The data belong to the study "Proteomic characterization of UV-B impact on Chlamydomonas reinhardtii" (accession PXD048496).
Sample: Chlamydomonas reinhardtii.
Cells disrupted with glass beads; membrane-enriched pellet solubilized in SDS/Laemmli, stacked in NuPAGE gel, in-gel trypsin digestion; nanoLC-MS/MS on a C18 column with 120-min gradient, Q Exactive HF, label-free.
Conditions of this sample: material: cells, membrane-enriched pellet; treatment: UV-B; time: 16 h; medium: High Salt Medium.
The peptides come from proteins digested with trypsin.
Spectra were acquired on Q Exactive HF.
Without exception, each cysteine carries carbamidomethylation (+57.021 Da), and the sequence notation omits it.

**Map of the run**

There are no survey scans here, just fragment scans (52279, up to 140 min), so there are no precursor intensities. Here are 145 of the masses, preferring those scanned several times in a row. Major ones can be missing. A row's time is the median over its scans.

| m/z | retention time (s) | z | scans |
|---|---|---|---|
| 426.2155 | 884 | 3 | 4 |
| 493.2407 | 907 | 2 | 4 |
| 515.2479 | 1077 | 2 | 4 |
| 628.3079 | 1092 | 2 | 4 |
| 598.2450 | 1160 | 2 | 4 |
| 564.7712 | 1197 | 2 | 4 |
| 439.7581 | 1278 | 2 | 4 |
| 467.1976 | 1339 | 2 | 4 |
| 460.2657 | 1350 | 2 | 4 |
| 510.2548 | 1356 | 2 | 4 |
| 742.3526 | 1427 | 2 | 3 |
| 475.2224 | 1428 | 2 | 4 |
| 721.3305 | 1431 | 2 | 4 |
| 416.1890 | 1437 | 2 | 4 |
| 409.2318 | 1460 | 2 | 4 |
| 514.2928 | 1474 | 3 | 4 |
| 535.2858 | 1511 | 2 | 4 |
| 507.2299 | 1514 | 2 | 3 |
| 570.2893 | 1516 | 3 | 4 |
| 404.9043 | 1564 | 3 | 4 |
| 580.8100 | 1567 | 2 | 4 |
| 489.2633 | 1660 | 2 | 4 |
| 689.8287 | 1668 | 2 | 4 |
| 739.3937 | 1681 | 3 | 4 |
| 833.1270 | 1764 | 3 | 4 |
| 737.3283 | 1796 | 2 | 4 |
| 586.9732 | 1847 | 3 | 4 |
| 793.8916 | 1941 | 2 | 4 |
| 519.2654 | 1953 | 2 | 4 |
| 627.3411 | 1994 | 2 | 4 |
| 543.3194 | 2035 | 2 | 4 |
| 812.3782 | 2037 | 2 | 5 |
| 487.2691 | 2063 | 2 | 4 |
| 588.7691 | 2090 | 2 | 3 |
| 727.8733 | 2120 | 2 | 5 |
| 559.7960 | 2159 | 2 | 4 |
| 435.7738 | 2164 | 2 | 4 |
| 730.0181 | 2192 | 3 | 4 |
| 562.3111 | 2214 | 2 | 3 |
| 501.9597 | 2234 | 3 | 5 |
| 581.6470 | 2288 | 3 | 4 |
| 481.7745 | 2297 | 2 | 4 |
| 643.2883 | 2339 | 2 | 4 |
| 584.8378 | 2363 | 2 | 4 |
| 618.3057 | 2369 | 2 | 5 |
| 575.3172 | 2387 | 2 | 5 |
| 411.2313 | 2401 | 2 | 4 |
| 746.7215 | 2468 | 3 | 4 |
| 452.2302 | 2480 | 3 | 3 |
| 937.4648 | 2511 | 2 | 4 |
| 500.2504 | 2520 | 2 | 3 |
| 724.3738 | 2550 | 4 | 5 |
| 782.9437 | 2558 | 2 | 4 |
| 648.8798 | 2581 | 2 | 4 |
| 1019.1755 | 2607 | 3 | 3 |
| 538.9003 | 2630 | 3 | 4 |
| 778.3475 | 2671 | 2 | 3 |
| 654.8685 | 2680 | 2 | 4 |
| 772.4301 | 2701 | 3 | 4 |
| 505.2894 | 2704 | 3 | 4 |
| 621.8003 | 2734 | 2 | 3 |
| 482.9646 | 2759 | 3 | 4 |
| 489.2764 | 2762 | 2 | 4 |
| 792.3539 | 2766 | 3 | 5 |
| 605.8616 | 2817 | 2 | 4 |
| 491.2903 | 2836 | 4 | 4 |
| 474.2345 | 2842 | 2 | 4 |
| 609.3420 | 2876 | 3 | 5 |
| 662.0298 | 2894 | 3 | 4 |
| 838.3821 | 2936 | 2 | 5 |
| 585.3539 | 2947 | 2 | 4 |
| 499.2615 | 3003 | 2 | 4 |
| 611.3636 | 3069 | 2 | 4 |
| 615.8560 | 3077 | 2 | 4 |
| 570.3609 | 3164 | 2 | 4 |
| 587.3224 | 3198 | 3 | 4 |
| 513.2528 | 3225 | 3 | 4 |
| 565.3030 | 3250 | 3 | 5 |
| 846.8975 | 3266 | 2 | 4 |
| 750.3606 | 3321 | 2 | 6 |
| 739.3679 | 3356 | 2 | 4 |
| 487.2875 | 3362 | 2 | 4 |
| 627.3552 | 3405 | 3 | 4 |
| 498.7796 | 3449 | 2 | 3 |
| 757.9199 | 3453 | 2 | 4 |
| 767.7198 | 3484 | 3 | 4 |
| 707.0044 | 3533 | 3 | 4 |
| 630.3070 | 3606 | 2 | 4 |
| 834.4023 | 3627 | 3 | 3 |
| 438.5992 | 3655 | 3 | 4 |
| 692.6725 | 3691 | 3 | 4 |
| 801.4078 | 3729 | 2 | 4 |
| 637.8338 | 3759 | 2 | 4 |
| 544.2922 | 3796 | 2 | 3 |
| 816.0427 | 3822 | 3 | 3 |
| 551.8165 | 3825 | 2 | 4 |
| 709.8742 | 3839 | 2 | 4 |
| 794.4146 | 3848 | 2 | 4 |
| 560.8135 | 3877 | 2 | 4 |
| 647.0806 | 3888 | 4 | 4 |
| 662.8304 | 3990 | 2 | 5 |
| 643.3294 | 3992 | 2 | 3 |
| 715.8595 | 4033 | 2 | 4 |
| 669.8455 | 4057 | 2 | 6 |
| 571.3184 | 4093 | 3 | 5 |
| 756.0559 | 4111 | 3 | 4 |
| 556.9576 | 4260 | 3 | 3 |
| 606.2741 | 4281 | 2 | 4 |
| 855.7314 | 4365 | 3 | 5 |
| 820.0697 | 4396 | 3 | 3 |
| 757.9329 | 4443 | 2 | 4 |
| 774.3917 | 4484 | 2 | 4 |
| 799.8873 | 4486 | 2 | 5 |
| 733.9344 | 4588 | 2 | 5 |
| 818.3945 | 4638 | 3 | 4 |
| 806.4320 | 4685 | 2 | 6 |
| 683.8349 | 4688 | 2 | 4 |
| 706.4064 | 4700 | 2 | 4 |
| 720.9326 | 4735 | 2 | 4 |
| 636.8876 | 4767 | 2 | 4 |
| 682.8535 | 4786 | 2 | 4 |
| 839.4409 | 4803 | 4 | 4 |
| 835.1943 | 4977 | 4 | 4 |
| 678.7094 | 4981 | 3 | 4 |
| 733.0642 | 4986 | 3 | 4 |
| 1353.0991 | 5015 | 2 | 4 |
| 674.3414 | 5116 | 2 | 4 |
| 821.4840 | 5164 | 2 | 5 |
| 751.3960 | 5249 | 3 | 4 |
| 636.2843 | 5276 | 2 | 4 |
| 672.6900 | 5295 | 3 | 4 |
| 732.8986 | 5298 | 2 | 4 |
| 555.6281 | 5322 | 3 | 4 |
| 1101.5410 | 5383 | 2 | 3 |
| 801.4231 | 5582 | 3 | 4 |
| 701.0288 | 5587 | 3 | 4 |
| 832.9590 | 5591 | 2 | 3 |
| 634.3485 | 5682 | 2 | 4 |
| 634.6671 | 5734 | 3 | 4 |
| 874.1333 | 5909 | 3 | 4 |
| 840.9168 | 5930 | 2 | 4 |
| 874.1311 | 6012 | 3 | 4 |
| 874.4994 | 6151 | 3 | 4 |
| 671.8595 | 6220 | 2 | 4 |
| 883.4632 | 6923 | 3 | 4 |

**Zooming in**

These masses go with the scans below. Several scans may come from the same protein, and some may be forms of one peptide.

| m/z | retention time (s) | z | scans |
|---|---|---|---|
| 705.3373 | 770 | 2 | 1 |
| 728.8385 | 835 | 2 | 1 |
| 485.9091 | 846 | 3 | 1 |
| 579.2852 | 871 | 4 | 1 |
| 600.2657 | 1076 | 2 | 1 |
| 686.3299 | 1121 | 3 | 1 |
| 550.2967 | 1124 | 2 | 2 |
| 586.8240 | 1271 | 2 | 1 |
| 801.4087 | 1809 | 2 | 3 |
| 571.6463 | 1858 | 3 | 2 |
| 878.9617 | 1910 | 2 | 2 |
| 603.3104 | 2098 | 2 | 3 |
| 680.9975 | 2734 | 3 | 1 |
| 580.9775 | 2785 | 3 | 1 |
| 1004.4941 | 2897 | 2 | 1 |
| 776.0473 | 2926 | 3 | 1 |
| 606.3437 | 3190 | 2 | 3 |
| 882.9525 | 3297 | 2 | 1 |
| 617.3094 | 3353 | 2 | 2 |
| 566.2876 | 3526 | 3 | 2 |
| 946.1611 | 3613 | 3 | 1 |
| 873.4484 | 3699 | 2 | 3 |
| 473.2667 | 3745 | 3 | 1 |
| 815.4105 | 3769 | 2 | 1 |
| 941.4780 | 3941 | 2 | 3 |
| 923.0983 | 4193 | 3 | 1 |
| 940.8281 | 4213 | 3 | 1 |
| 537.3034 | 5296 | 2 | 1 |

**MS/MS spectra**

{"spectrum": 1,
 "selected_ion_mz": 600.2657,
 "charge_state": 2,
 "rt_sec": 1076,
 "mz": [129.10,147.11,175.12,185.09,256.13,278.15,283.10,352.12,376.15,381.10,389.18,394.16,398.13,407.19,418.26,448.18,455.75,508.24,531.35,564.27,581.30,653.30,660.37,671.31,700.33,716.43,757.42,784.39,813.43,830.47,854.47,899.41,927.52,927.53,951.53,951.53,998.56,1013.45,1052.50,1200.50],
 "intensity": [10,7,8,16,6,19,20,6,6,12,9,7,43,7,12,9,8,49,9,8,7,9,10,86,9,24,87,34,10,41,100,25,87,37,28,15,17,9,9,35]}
Matched peaks:
- 147.11: y(1) +K
- 278.15: y(2) +M
- 407.19: y(3) +E
- 508.24: y(4) +T
- 671.31: y(5) +Y
- 784.39: y(6) +L
- 899.41: y(7) +D
- 1013.45: y(8) +N
- 129.10: y(1)-H2O
- 389.18: y(3)-H2O
- 653.30: y(5)-H2O
- 283.10: b(3)-H2O
- 398.13: b(4)-H2O
- 376.15: YTE-H2O internal
- 394.16: YTE internal
Top candidate: EGNDLYTEMK (0.99)
Protein: ATP synthase subunit beta, chloroplastic (atpB, P06541)
Likely also present: TTAPNNAIASLK (2+), giving y(4) 418.26, y(5) 531.35, y(7) 716.43, y(8) 830.47, y(9) 927.52, y(10) 998.56

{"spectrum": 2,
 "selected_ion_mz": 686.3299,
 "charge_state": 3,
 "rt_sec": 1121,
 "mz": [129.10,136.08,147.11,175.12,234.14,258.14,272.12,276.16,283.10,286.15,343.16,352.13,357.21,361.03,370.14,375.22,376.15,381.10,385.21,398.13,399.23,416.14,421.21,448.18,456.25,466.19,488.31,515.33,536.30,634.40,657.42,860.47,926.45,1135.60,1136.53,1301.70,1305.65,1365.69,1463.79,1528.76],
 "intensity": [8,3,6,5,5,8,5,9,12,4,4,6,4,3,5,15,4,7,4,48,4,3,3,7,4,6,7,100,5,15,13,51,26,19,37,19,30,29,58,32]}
Relative to scan 1, this peptide measures about 857.45 Da heavier. Recurring here: that scan's y(1). Shifted by that mass: that scan's y(2) to 1135.60 (y(10) here), y(4) to 1365.69 (y(12) here), y(5) to 1528.76 (y(13) here).
Matched peaks:
- 147.11: y(1) +K
- 276.16: y(2) +E
- 375.22: y(3) +V
- 488.31: y(4) +I
- 860.47: y(8)
- 1135.60: y(10) +M(ox)K
- 1365.69: y(12) +TE
- 1528.76: y(13) +Y
- 416.14: b(4)
- 129.10: y(1)-H2O
- 258.14: y(2)-H2O
- 357.21: y(3)-H2O
- 1301.70: y(12)-CH4SO
- 283.10: b(3)-H2O
- 398.13: b(4)-H2O
- 343.16: NDL internal
- 136.08: imm(Y)
Top candidate: EGNDLYTEM(ox)KESGVIVEK (0.99)
Protein: ATP synthase subunit beta, chloroplastic (atpB, P06541)

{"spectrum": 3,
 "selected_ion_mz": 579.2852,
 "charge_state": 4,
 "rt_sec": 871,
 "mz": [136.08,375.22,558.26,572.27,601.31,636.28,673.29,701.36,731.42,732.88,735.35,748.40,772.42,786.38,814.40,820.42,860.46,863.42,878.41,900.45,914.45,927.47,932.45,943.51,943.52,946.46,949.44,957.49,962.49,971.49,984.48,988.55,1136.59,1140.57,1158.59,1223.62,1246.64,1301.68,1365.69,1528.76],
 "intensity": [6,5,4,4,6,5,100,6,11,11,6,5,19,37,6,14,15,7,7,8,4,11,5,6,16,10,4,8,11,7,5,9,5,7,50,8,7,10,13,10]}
Relative to scan 2, the neutral mass is about 257.14 Da heavier. Recurring here: that scan's y(3), y(8), y(12) and y(13). Moved by the same mass: that scan's b(4) to 673.29 (b(6) here).
Matched peaks:
- 375.22: y(3) +VEK
- 731.42: y(7)
- 860.46: y(8) +E
- 988.55: y(9) +K
- 1365.69: y(12) +TEM(ox)
- 1528.76: y(13) +Y
- 558.26: b(5)
- 673.29: b(6) +D
- 786.38: b(7) +L
- 949.44: b(8) +Y
- 1246.64: y(11)-H2O
- 136.08: imm(Y)
Top candidate: TREGNDLYTEM(ox)KESGVIVEK (0.90)
Protein: ATP synthase subunit beta, chloroplastic (atpB, P06541)

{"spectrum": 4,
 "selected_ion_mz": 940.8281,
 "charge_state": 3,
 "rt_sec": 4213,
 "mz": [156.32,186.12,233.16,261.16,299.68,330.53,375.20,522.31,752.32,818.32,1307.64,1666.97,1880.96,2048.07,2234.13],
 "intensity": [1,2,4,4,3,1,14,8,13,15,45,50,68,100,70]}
Matched peaks:
- 522.31: y(4)
- 2048.07: y(18)
- 2234.13: y(20) +GE
- 261.16: b(2) +IF
- 375.20: b(3) +N
- 233.16: a(2)
Top candidate: IFNVLGEPVDNMGNVKVEETLPIHR (0.60); none of these (0.40)
Protein: ATP synthase subunit beta, chloroplastic (atpB, P06541), if the peptide is right

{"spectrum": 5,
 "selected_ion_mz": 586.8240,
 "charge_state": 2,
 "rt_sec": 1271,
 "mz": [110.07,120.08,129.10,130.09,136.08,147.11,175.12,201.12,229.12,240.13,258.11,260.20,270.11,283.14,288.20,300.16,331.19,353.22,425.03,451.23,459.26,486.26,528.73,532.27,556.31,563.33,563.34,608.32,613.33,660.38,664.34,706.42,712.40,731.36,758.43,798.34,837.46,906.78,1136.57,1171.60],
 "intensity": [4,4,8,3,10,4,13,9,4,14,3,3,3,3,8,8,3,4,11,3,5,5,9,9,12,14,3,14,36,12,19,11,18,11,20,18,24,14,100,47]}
Matched peaks: no assignments
Top candidate: unknown

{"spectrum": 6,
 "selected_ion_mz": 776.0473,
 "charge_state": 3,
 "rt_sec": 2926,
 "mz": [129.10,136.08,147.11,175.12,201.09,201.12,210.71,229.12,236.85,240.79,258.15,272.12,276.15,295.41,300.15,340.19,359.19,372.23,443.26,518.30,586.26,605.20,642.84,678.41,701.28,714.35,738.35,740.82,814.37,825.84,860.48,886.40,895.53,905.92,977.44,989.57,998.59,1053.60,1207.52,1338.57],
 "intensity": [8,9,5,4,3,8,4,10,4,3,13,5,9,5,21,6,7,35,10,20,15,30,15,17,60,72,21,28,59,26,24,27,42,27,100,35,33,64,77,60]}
Matched peaks:
- 147.11: y(1) +K
- 276.15: y(2) +E
- 860.48: y(8)
- 586.26: b(5)
- 701.28: b(6) +D
- 814.37: b(7) +L
- 977.44: b(8) +Y
- 1207.52: b(10) +TE
- 1338.57: b(11) +M
- 129.10: y(1)-H2O
- 258.15: y(2)-H2O
- 201.12: DL-CO internal
- 229.12: DL internal
- 136.08: imm(Y)
Top candidate: (fo)-TREGNDLYTEMKESGVIVEK (0.35); none of these (0.65)
Protein: ATP synthase subunit beta, chloroplastic (atpB, P06541), if the peptide is right

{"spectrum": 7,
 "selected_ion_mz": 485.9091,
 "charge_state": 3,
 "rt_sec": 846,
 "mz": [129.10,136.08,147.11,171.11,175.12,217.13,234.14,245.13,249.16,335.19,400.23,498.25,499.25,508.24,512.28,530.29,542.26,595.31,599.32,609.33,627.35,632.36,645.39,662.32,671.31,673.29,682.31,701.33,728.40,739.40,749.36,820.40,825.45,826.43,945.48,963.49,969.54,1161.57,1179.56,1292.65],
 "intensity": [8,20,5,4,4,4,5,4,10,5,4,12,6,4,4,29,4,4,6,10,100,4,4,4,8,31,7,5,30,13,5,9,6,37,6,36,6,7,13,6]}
Matched peaks:
- 147.11: y(1) +K
- 234.14: y(2) +S
- 335.19: y(3) +T
- 498.25: y(4) +Y
- 739.40: y(6) +LQ
- 826.43: y(7) +S
- 963.49: y(8) +H
- 1179.56: y(10) +SE
- 1292.65: y(11) +L
- 129.10: y(1)-H2O
- 945.48: y(8)-H2O
- 249.16: a(2)
- 136.08: imm(Y)
Top candidate: YLSEHSLQYTSK (0.99)
Protein: T-complex protein 1 subunit eta (CHLRE_01g026550v5, A0A2K3E6E9)
Likely also present: FPTPPGTQK (2+), giving b(2) 245.13, y(5) 530.29, y(6) 627.35, y(7) 728.40, y(8) 825.45

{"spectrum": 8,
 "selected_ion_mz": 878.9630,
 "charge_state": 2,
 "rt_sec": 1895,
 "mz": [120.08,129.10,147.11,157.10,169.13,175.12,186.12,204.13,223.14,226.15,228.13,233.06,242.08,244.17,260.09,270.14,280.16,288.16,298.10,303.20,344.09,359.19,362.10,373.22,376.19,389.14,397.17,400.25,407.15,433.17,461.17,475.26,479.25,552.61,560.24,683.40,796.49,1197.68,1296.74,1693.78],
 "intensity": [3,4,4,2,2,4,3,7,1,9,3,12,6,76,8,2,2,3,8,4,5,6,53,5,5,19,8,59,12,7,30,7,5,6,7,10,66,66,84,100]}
Matched peaks:
- 147.11: y(1) +K
- 204.13: y(2) +G
- 303.20: y(3) +V
- 400.25: y(4) +P
- 796.49: y(8)
- 1197.68: y(12)
- 1296.74: y(13) +V
- 233.06: b(2) +(fo)-GM(ox)
- 362.10: b(3) +E
- 461.17: b(4) +V
- 560.24: b(5) +V
- 129.10: y(1)-H2O
- 186.12: y(2)-H2O
- 298.10: b(3)-CH4SO
- 344.09: b(3)-H2O
- 397.17: b(4)-CH4SO
- 433.17: a(4)
- 157.10: VG internal
- 226.15: KP internal
Top candidate: (fo)-GM(ox)EVVDTGKPLSVPVGK (0.90)
Protein: ATP synthase subunit beta, chloroplastic (atpB, P06541)

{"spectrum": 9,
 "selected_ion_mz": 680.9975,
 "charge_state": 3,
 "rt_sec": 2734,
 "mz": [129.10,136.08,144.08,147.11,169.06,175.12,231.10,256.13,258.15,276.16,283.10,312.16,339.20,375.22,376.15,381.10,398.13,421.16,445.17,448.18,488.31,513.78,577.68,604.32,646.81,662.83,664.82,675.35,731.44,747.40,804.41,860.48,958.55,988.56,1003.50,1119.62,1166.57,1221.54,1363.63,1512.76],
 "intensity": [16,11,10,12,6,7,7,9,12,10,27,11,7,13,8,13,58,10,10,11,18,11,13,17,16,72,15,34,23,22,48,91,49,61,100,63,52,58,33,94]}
Relative to scan 2, this peptide measures about 16.00 Da lighter. Recurring here: that scan's y(1), y(2), y(3), y(4) and y(8). Moved by the same mass: scan 2's y(10) to 1119.62, y(13) to 1512.76.
Matched peaks:
- 147.11: y(1) +K
- 276.16: y(2) +E
- 375.22: y(3) +V
- 488.31: y(4) +I
- 731.44: y(7) +SGV
- 860.48: y(8) +E
- 988.56: y(9) +K
- 1119.62: y(10) +M
- 675.35: y(12)²⁺ +TE
- 1512.76: y(13) +Y
- 129.10: y(1)-H2O
- 258.15: y(2)-H2O
- 804.41: y(14)-H2O²⁺
- 169.06: b(2)-H2O
- 283.10: b(3)-H2O
- 398.13: b(4)-H2O
- 231.10: TE internal
- 136.08: imm(Y)
Top candidate: EGNDLYTEMKESGVIVEK (0.99)
Protein: ATP synthase subunit beta, chloroplastic (atpB, P06541)

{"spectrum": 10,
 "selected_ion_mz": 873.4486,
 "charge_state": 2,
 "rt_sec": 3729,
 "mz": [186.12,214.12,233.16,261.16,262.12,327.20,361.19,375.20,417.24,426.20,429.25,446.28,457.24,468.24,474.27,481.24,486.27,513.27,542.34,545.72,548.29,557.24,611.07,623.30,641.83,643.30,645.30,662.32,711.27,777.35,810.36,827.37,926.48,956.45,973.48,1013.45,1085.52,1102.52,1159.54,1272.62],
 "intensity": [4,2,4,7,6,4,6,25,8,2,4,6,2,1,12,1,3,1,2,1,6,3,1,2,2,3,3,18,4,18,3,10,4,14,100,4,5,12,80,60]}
Matched peaks:
- 417.24: y(4)
- 548.29: y(5) +M
- 662.32: y(6) +N
- 777.35: y(7) +D
- 973.48: y(9) +PV
- 1102.52: y(10) +E
- 1159.54: y(11) +G
- 1272.62: y(12) +L
- 261.16: b(2) +IF
- 375.20: b(3) +N
- 474.27: b(4) +V
- 645.30: y(6)-NH3
- 956.45: y(9)-NH3
- 457.24: b(4)-NH3
- 233.16: a(2)
- 446.28: a(4)
- 186.12: NV-CO internal
- 214.12: NV internal
- 262.12: FN internal
- 327.20: NVL internal
- 361.19: FNV internal
- 426.20: PVDN internal
- 557.24: PVDNM internal
Top candidate: IFNVLGEPVDNMGNVK (0.99)
Protein: ATP synthase subunit beta, chloroplastic (atpB, P06541)

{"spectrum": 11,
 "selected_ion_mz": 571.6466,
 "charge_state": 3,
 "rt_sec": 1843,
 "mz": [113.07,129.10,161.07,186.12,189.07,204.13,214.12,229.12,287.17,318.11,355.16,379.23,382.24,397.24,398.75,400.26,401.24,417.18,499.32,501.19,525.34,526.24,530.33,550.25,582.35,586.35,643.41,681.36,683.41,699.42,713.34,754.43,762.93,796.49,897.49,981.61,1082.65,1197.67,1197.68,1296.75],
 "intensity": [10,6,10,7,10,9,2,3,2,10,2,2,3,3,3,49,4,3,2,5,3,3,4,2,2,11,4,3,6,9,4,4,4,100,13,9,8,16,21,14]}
Against scan 8, this peptide measures about 43.99 Da lighter. Recurring here: scan 8's y(2), y(4), y(8), y(12) and y(13). Shifted by that mass: that scan's b(2) to 189.07, b(3) to 318.11, b(4) to 417.18.
Matched peaks:
- 204.13: y(2) +GK
- 400.26: y(4) +PV
- 499.32: y(5) +V
- 586.35: y(6) +S
- 796.49: y(8) +PL
- 398.75: y(8)²⁺
- 981.61: y(10) +GK
- 1082.65: y(11) +T
- 1197.68: y(12) +D
- 1296.75: y(13) +V
- 762.93: y(15)²⁺ +EV
- 189.07: b(2) +GM
- 318.11: b(3) +E
- 417.18: b(4) +V
- 129.10: y(1)-H2O
- 186.12: y(2)-H2O
- 382.24: y(4)-H2O
- 754.43: y(15)-NH3²⁺
- 161.07: a(2)
- 229.12: EV internal
- 287.17: TGK internal
- 397.24: PLSV internal
Top candidate: GMEVVDTGKPLSVPVGK (0.99)
Protein: ATP synthase subunit beta, chloroplastic (atpB, P06541)

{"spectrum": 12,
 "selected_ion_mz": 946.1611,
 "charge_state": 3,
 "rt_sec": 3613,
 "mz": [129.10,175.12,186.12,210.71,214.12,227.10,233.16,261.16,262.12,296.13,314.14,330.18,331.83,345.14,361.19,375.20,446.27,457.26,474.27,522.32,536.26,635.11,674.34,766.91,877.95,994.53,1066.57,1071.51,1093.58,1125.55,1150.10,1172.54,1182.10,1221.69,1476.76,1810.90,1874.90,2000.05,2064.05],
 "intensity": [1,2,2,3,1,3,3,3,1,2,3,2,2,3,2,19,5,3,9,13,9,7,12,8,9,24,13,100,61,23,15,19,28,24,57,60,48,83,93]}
Against scan 10, the neutral mass is about 1090.58 Da heavier. Shared peaks include scan 10's b(2), b(3) and b(4). Moved by the same mass: scan 10's y(9) to 2064.05 (y(18) here).
Matched peaks:
- 175.12: y(1) +R
- 522.32: y(4) +PIH
- 994.53: y(8)
- 1093.58: y(9) +V
- 1221.69: y(10) +K
- 2064.05: y(18)
- 1125.55: y(20)²⁺ +GE
- 1182.10: y(21)²⁺ +L
- 261.16: b(2) +IF
- 375.20: b(3) +N
- 474.27: b(4) +V
- 2000.05: y(18)-CH4SO
- 1150.10: y(21)-CH4SO²⁺
- 1066.57: b(10)-H2O
- 233.16: a(2)
- 186.12: NV-CO internal
- 214.12: NV internal
- 227.10: EP internal
- 262.12: FN internal
- 361.19: FNV internal
Top candidate: IFNVLGEPVDNM(ox)GNVKVEETLPIHR (0.90)
Protein: ATP synthase subunit beta, chloroplastic (atpB, P06541)

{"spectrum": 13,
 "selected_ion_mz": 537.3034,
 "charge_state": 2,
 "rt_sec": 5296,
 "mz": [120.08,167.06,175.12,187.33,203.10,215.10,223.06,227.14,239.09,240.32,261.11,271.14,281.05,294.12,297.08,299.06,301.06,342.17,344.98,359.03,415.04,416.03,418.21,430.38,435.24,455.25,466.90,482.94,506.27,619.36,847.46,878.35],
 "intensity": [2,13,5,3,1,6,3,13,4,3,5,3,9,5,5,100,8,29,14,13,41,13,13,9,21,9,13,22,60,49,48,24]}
Matched peaks:
- 175.12: y(1) +R
- 435.24: y(3) +PY
- 506.27: y(4) +A
- 619.36: y(5) +L
- 847.46: y(7) +DL
- 227.14: b(2) +(fo)-VV
- 342.17: b(3) +D
- 455.25: b(4) +L
- 418.21: y(3)-NH3
- 215.10: VD internal
Top candidate: (fo)-VVDLLAPYR (0.85); none of these (0.15)
Protein: ATP synthase subunit beta, chloroplastic (atpB, P06541)

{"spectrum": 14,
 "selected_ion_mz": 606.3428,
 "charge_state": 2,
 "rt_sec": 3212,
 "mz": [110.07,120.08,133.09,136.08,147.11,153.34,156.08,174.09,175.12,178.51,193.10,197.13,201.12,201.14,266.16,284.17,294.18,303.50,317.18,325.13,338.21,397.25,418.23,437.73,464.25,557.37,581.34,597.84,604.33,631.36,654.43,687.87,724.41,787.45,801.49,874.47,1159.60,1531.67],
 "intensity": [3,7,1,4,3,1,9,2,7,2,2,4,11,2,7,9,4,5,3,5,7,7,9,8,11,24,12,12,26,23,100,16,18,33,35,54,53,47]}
Matched peaks:
- 147.11: y(1) +K
- 284.17: y(2) +H
- 397.25: y(3) +L
- 631.36: y(5) +AY
- 787.45: y(7) +GV
- 874.47: y(8) +S
- 437.73: y(8)²⁺
- 338.21: b(3) +(pyro)-QIL
- 581.34: b(6) +SGV
- 266.16: y(2)-H2O
- 464.25: b(5)-H2O
- 197.13: a(2)
- 110.07: imm(H)
- 136.08: imm(Y)
Top candidate: (pyro)-QILSGVAYLHK (0.99)
Protein: Protein kinase domain-containing protein (CHLRE_10g457700v5, A0A2K3DBM5)

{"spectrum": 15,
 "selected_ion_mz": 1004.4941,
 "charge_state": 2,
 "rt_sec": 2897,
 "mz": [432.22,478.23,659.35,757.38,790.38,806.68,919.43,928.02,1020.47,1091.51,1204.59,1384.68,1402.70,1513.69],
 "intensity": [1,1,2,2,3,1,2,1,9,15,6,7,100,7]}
Matched peaks:
- 432.22: y(3) +QER
- 659.35: y(6) +GGL
- 790.38: y(7) +M
- 919.43: y(8) +E
- 1020.47: y(9) +T
- 1091.51: y(10) +A
- 1204.59: y(11) +L
- 1402.70: y(13) +PT
- 478.23: b(5)
- 1384.68: y(13)-H2O
Top candidate: SAVGYQPTLATEMGGLQER (0.99)
Protein: ATP synthase subunit beta, chloroplastic (atpB, P06541)

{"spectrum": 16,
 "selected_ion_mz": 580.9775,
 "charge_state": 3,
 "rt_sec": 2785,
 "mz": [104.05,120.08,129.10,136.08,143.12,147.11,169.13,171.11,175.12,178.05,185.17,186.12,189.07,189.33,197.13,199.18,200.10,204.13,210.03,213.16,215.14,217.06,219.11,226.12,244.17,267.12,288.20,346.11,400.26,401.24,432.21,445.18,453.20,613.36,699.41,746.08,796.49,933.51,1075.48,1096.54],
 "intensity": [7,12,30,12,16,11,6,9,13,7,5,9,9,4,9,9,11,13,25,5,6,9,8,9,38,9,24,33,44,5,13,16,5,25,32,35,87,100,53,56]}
Matched peaks:
- 147.11: y(1) +K
- 204.13: y(2) +G
- 400.26: y(4) +PV
- 796.49: y(8)
- 217.06: b(2) +(fo)-GM
- 346.11: b(3) +E
- 129.10: y(1)-H2O
- 186.12: y(2)-H2O
- 189.07: a(2)
- 104.05: imm(M)
Top candidate: (fo)-GMEVVDTGKPLSVPVGK (0.35); none of these (0.65)
Protein: ATP synthase subunit beta, chloroplastic (atpB, P06541), if the peptide is right

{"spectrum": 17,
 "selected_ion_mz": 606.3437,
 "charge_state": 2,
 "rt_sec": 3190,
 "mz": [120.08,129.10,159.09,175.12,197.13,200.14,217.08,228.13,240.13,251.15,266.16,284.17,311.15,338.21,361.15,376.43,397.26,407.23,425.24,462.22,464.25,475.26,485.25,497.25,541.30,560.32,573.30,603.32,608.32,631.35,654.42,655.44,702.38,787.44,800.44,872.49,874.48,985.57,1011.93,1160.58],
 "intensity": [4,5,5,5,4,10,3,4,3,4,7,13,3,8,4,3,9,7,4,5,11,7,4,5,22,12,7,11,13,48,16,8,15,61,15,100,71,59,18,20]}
Same precursor as scan 14 and at about the same time. Shared peaks include scan 14's b(3), y(2), y(3), y(5), y(7) and y(8).
Matched peaks:
- 284.17: y(2) +HK
- 397.26: y(3) +L
- 560.32: y(4) +Y
- 631.35: y(5) +A
- 787.44: y(7) +GV
- 874.48: y(8) +S
- 338.21: b(3) +(pyro)-QIL
- 425.24: b(4) +S
- 129.10: y(1)-H2O
- 266.16: y(2)-H2O
- 407.23: b(4)-H2O
- 464.25: b(5)-H2O
- 197.13: a(2)
Top candidate: (pyro)-QILSGVAYLHK (0.99)
Protein: Protein kinase domain-containing protein (CHLRE_10g457700v5, A0A2K3DBM5)
Likely also present: NILGLVQGATAR (2+), giving y(1) 175.12, b(2) 228.13, y(5) 475.26, y(6) 603.32, y(9) 872.49, y(10) 985.57

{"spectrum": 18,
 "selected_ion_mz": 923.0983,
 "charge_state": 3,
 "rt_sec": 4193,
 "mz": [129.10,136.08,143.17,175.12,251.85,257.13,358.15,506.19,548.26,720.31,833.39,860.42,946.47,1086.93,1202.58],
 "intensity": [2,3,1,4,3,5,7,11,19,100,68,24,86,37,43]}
Matched peaks:
- 175.12: y(1) +R
- 548.26: y(4) +NCV
- 720.31: y(6) +GD
- 833.39: y(7) +L
- 946.47: y(8) +L
- 1202.58: y(10) +QQ
- 257.13: QQ internal
Top candidate: AKNSAGTEM(ox)AVTCEVQQLLGDNCVR (0.90)
Protein: ATP synthase subunit beta, chloroplastic (atpB, P06541)

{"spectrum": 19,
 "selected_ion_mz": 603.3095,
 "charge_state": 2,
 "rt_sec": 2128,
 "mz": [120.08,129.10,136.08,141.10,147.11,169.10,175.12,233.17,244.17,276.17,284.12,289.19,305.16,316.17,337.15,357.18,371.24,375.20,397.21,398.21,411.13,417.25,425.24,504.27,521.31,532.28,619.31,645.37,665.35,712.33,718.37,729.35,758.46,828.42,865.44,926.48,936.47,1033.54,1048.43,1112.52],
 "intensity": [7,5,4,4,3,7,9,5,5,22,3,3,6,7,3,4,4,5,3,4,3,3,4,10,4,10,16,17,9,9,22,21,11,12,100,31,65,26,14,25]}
Matched peaks:
- 175.12: y(1) +R
- 276.17: y(2) +T
- 504.27: y(4) +LD
- 619.31: y(5) +D
- 718.37: y(6) +V
- 865.44: y(7) +F
- 936.47: y(8) +A
- 1033.54: y(9) +P
- 141.10: AP-CO internal
- 169.10: AP internal
- 316.17: PAF internal
- 120.08: imm(F)
Top candidate: TAPAFVDLDTR (0.99)
Protein: ATP synthase subunit beta, chloroplastic (atpB, P06541)

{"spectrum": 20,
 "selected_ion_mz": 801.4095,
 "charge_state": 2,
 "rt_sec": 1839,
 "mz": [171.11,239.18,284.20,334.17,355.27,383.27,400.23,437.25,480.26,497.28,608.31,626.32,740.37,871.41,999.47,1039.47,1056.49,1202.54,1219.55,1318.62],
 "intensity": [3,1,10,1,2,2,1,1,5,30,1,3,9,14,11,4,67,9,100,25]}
Matched peaks:
- 400.23: y(4)
- 497.28: y(5) +P
- 626.32: y(6) +E
- 740.37: y(7) +N
- 871.41: y(8) +M
- 999.47: y(9) +Q
- 1056.49: y(10) +G
- 1219.55: y(11) +Y
- 1318.62: y(12) +V
- 171.11: b(2) +VA
- 284.20: b(3) +L
- 383.27: b(4) +V
- 480.26: y(5)-NH3
- 608.31: y(6)-H2O
- 1039.47: y(10)-NH3
- 355.27: a(4)
Top candidate: VALVYGQMNEPPGAR (0.99)
Protein: ATP synthase subunit beta, chloroplastic (atpB, P06541)

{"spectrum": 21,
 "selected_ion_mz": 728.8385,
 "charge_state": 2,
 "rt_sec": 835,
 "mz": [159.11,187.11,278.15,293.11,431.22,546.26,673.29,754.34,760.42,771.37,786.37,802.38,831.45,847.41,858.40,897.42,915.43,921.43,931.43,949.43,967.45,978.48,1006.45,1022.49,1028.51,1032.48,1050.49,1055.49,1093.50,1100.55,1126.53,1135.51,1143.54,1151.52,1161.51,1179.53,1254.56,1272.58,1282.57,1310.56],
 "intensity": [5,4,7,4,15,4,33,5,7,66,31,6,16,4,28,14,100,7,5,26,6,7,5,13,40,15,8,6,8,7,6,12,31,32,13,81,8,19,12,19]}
Against scan 3, this peptide measures about 857.45 Da lighter. The peaks in common include scan 3's b(6), b(7) and b(8).
Matched peaks:
- 278.15: y(2) +MK
- 673.29: b(6)
- 786.37: b(7) +L
- 949.43: b(8) +Y
- 1050.49: b(9) +T
- 1179.53: b(10) +E
- 1310.56: b(11) +M
- 931.43: b(8)-H2O
- 1032.48: b(9)-H2O
- 1161.51: b(10)-H2O
- 1022.49: a(9)
- 1282.57: a(11)
Top candidate: TREGNDLYTEMK (0.99)
Protein: ATP synthase subunit beta, chloroplastic (atpB, P06541)

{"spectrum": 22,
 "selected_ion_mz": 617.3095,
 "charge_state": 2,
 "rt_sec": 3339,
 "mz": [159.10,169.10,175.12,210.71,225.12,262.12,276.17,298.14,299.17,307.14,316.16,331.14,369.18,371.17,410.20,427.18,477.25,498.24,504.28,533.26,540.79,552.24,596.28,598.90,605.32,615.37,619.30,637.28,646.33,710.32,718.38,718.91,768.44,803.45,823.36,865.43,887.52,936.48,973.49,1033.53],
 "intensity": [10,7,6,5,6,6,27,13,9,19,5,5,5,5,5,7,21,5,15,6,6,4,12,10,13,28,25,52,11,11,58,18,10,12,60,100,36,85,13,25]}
Compared with scan 19, this peptide measures about 28.00 Da heavier. Shared peaks include that scan's y(1), y(2), y(4), y(5), y(6), y(7), y(8) and y(9).
Matched peaks:
- 175.12: y(1) +R
- 276.17: y(2) +T
- 504.28: y(4) +LD
- 619.30: y(5) +D
- 718.38: y(6) +V
- 865.43: y(7) +F
- 936.48: y(8) +A
- 1033.53: y(9) +P
- 298.14: b(3) +(fo)-TAP
- 369.18: b(4) +A
- 169.10: AP internal
- 316.16: PAF internal
Top candidate: (fo)-TAPAFVDLDTR (0.85); none of these (0.15)
Protein: ATP synthase subunit beta, chloroplastic (atpB, P06541)

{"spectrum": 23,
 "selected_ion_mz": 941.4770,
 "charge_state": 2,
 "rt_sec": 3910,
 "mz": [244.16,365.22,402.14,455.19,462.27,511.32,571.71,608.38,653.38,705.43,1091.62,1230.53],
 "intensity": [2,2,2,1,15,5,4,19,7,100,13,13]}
Matched peaks:
- 244.16: y(2) +PK
- 511.32: y(5) +PGL
- 608.38: y(6) +P
- 705.43: y(7) +P
- 1091.62: y(10) +LCI
- 402.14: b(4)-H2O
- 365.22: PPGL internal
- 462.27: PPPGL internal
Top candidate: GCTTLEELCIPPPGLPK (0.90)
Protein: Pherophorin-C2 protein (Q3HTK5)

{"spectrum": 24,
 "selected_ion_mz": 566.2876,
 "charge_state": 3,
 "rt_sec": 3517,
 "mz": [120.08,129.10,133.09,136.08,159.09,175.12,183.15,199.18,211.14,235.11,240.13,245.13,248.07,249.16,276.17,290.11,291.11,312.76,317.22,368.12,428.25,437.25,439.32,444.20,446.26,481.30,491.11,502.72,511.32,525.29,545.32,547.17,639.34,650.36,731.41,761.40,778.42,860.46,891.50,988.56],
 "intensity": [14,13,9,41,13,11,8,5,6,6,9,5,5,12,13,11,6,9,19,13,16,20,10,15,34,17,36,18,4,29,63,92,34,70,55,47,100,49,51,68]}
Matched peaks:
- 175.12: y(1) +R
- 650.36: y(5)
- 778.42: y(6) +Q
- 891.50: y(7) +L
- 446.26: y(7)²⁺
- 988.56: y(8) +P
- 248.07: b(2) +SC
- 761.40: y(6)-NH3
- 437.25: y(7)-H2O²⁺
- 183.15: PL-CO internal
- 211.14: PL internal
- 120.08: imm(F)
- 136.08: imm(Y)
Top candidate: SCQGIYPLQNTFIR (0.90)
Protein: Small ribosomal subunit protein eS1 (CHLREDRAFT_168484, A8HS48)

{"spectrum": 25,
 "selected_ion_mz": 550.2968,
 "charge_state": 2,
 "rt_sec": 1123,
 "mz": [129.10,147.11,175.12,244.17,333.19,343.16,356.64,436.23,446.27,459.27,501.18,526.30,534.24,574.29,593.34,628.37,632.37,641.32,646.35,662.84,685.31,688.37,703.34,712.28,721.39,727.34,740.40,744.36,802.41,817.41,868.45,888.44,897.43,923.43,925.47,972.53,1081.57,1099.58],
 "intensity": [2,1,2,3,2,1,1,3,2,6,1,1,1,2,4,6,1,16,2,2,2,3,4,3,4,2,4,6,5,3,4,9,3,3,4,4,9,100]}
Matched peaks:
- 175.12: y(1) +R
- 459.27: y(4) +VQG
- 574.29: y(5) +D
- 703.34: y(6) +E
- 802.41: y(7) +V
- 526.30: b(4)
- 641.32: b(5) +D
- 740.40: b(6) +V
- 868.45: b(7) +Q
- 925.47: b(8) +G
- 685.31: y(6)-H2O
- 343.16: y(6)-H2O²⁺
- 1099.58: parent
Top candidate: (fo)-LRVEDVQGR (0.75); none of these (0.25)
Protein: Small ribosomal subunit protein eS1 (CHLREDRAFT_168484, A8HS48), if the peptide is right

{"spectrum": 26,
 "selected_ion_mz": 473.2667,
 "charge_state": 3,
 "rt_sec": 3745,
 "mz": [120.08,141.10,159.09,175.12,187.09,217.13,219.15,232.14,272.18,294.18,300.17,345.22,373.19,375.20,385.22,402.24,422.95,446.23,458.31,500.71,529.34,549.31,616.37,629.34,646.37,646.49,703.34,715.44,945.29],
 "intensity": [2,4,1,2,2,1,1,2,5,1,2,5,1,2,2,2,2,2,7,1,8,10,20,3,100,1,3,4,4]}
Matched peaks:
- 175.12: y(1) +R
- 232.14: y(2) +G
- 345.22: y(3) +L
- 458.31: y(4) +L
- 529.34: y(5) +A
- 616.37: y(6) +S
- 715.44: y(7) +V
- 375.20: b(3) +FVQ
- 446.23: b(4) +A
- 703.34: b(7) +GAE
- 219.15: a(2)
- 120.08: imm(F)
Top candidate: FVQAGAEVSALLGR (0.99)
Protein: ATP synthase subunit beta, chloroplastic (atpB, P06541)

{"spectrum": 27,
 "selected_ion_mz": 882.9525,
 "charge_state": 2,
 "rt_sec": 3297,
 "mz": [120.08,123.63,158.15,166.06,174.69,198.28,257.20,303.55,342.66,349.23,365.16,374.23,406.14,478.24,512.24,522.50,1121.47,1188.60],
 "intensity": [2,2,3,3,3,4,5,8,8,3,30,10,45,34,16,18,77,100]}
Matched peaks:
- 1188.60: y(12)
- 166.06: b(1) +(fo)-H
- 365.16: b(3) +AQ
- 478.24: b(4) +I
Top candidate: (fo)-HAQIVPGGGAIEMELSK (0.40); none of these (0.60)
Protein: T-complex protein 1 subunit eta (CHLRE_01g026550v5, A0A2K3E6E9), if the peptide is right

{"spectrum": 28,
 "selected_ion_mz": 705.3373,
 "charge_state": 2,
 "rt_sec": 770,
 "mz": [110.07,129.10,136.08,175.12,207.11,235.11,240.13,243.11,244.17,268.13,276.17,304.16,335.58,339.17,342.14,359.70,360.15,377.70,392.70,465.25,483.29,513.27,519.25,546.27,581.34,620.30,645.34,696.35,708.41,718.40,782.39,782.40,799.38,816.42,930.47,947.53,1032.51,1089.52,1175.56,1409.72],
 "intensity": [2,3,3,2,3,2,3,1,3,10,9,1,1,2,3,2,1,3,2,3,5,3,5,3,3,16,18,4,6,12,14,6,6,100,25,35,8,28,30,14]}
Matched peaks:
- 175.12: y(1) +R
- 276.17: y(2) +T
- 519.25: y(5) +GAD
- 620.30: y(6) +T
- 816.42: y(8) +PV
- 930.47: y(9) +N
- 1175.56: y(12) +SGT
- 235.11: b(2) +YA
- 207.11: a(2)
- 360.15: SGTN internal
- 136.08: imm(Y)
Top candidate: YASGTNPVTGADTR (0.99)
Protein: Uncharacterized protein (CHLRE_17g721700v5, A8J6G0)
Likely also present: M(ox)REIVHIQGGQCGNQIGAK (3+), giving b(4) 546.27, b(5) 645.34, b(6) 782.40, y(11) 1089.52

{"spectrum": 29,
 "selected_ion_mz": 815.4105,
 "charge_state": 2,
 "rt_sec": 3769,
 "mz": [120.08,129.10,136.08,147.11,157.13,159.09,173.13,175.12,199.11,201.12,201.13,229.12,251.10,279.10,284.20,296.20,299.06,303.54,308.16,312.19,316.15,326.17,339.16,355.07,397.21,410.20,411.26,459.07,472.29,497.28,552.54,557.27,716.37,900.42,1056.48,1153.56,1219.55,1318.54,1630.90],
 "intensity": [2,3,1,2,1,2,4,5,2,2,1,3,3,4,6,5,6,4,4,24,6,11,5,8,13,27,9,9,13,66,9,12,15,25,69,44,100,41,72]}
Matched peaks:
- 175.12: y(1) +R
- 497.28: y(5)
- 1056.48: y(10)
- 1219.55: y(11) +Y
- 716.37: y(13)²⁺ +LV
- 199.11: b(2) +(fo)-VA
- 312.19: b(3) +L
- 411.26: b(4) +V
- 284.20: a(3)
- 136.08: imm(Y)
Top candidate: (fo)-VALVYGQMNEPPGAR (0.35); none of these (0.65)
Protein: ATP synthase subunit beta, chloroplastic (atpB, P06541), if the peptide is right

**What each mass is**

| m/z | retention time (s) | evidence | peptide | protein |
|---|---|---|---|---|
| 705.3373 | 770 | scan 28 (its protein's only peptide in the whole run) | YASGTNPVTGADTR | Uncharacterized protein (A8J6G0) (rests on one peptide) |
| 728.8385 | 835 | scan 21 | TREGNDLYTEMK | atpB |
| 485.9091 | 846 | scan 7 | YLSEHSLQYTSK | T-complex protein 1 subunit eta (A0A2K3E6E9) |
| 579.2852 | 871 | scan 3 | TREGNDLYTEM(ox)KESGVIVEK | atpB |
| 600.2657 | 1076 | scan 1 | EGNDLYTEMK | atpB |
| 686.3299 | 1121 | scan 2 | EGNDLYTEM(ox)KESGVIVEK | atpB |
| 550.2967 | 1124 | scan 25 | (fo)-LRVEDVQGR (uncertain) | CHLREDRAFT_168484, if the peptide is right |
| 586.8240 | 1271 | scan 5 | unknown | - |
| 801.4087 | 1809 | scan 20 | VALVYGQMNEPPGAR | atpB |
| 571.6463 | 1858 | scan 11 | GMEVVDTGKPLSVPVGK | atpB |
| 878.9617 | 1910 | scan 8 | (fo)-GM(ox)EVVDTGKPLSVPVGK | atpB |
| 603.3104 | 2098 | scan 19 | TAPAFVDLDTR | atpB |
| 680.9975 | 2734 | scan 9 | EGNDLYTEMKESGVIVEK | atpB |
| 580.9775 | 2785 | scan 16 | (fo)-GMEVVDTGKPLSVPVGK (only a guess) | atpB, if the peptide is right |
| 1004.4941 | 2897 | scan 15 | SAVGYQPTLATEMGGLQER | atpB |
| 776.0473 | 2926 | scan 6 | (fo)-TREGNDLYTEMKESGVIVEK (only a guess) | atpB, if the peptide is right |
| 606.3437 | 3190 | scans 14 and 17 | (pyro)-QILSGVAYLHK | Protein kinase domain-containing protein (A0A2K3DBM5) |
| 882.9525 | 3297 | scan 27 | (fo)-HAQIVPGGGAIEMELSK (only a guess) | T-complex protein 1 subunit eta (A0A2K3E6E9), if the peptide is right |
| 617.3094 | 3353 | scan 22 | (fo)-TAPAFVDLDTR | atpB |
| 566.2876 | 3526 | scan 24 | SCQGIYPLQNTFIR | CHLREDRAFT_168484 |
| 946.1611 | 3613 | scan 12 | IFNVLGEPVDNM(ox)GNVKVEETLPIHR | atpB |
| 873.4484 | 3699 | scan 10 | IFNVLGEPVDNMGNVK | atpB |
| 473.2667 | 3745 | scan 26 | FVQAGAEVSALLGR | atpB |
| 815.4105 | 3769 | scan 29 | (fo)-VALVYGQMNEPPGAR (only a guess) | atpB, if the peptide is right |
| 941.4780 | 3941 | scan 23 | GCTTLEELCIPPPGLPK | Pherophorin-C2 protein (Q3HTK5) |
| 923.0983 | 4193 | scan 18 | AKNSAGTEM(ox)AVTCEVQQLLGDNCVR | atpB |
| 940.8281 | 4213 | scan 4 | IFNVLGEPVDNMGNVKVEETLPIHR (uncertain) | atpB, if the peptide is right |
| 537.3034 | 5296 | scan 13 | (fo)-VVDLLAPYR | atpB |

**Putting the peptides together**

- Scans 1, 2, 3, 8, 9, 10, 11, 12, 13, 15, 18, 19, 20, 21, 22 and 26: 13 peptides of ATP synthase subunit beta, chloroplastic (atpB, P06541). These scans cover residues 41-65, 78-94, 100-135, 145-153, 196-215, 222-236, 268-281 and 284-302 of its 481 residues. Scans 4, 6, 16 and 29 may belong here too.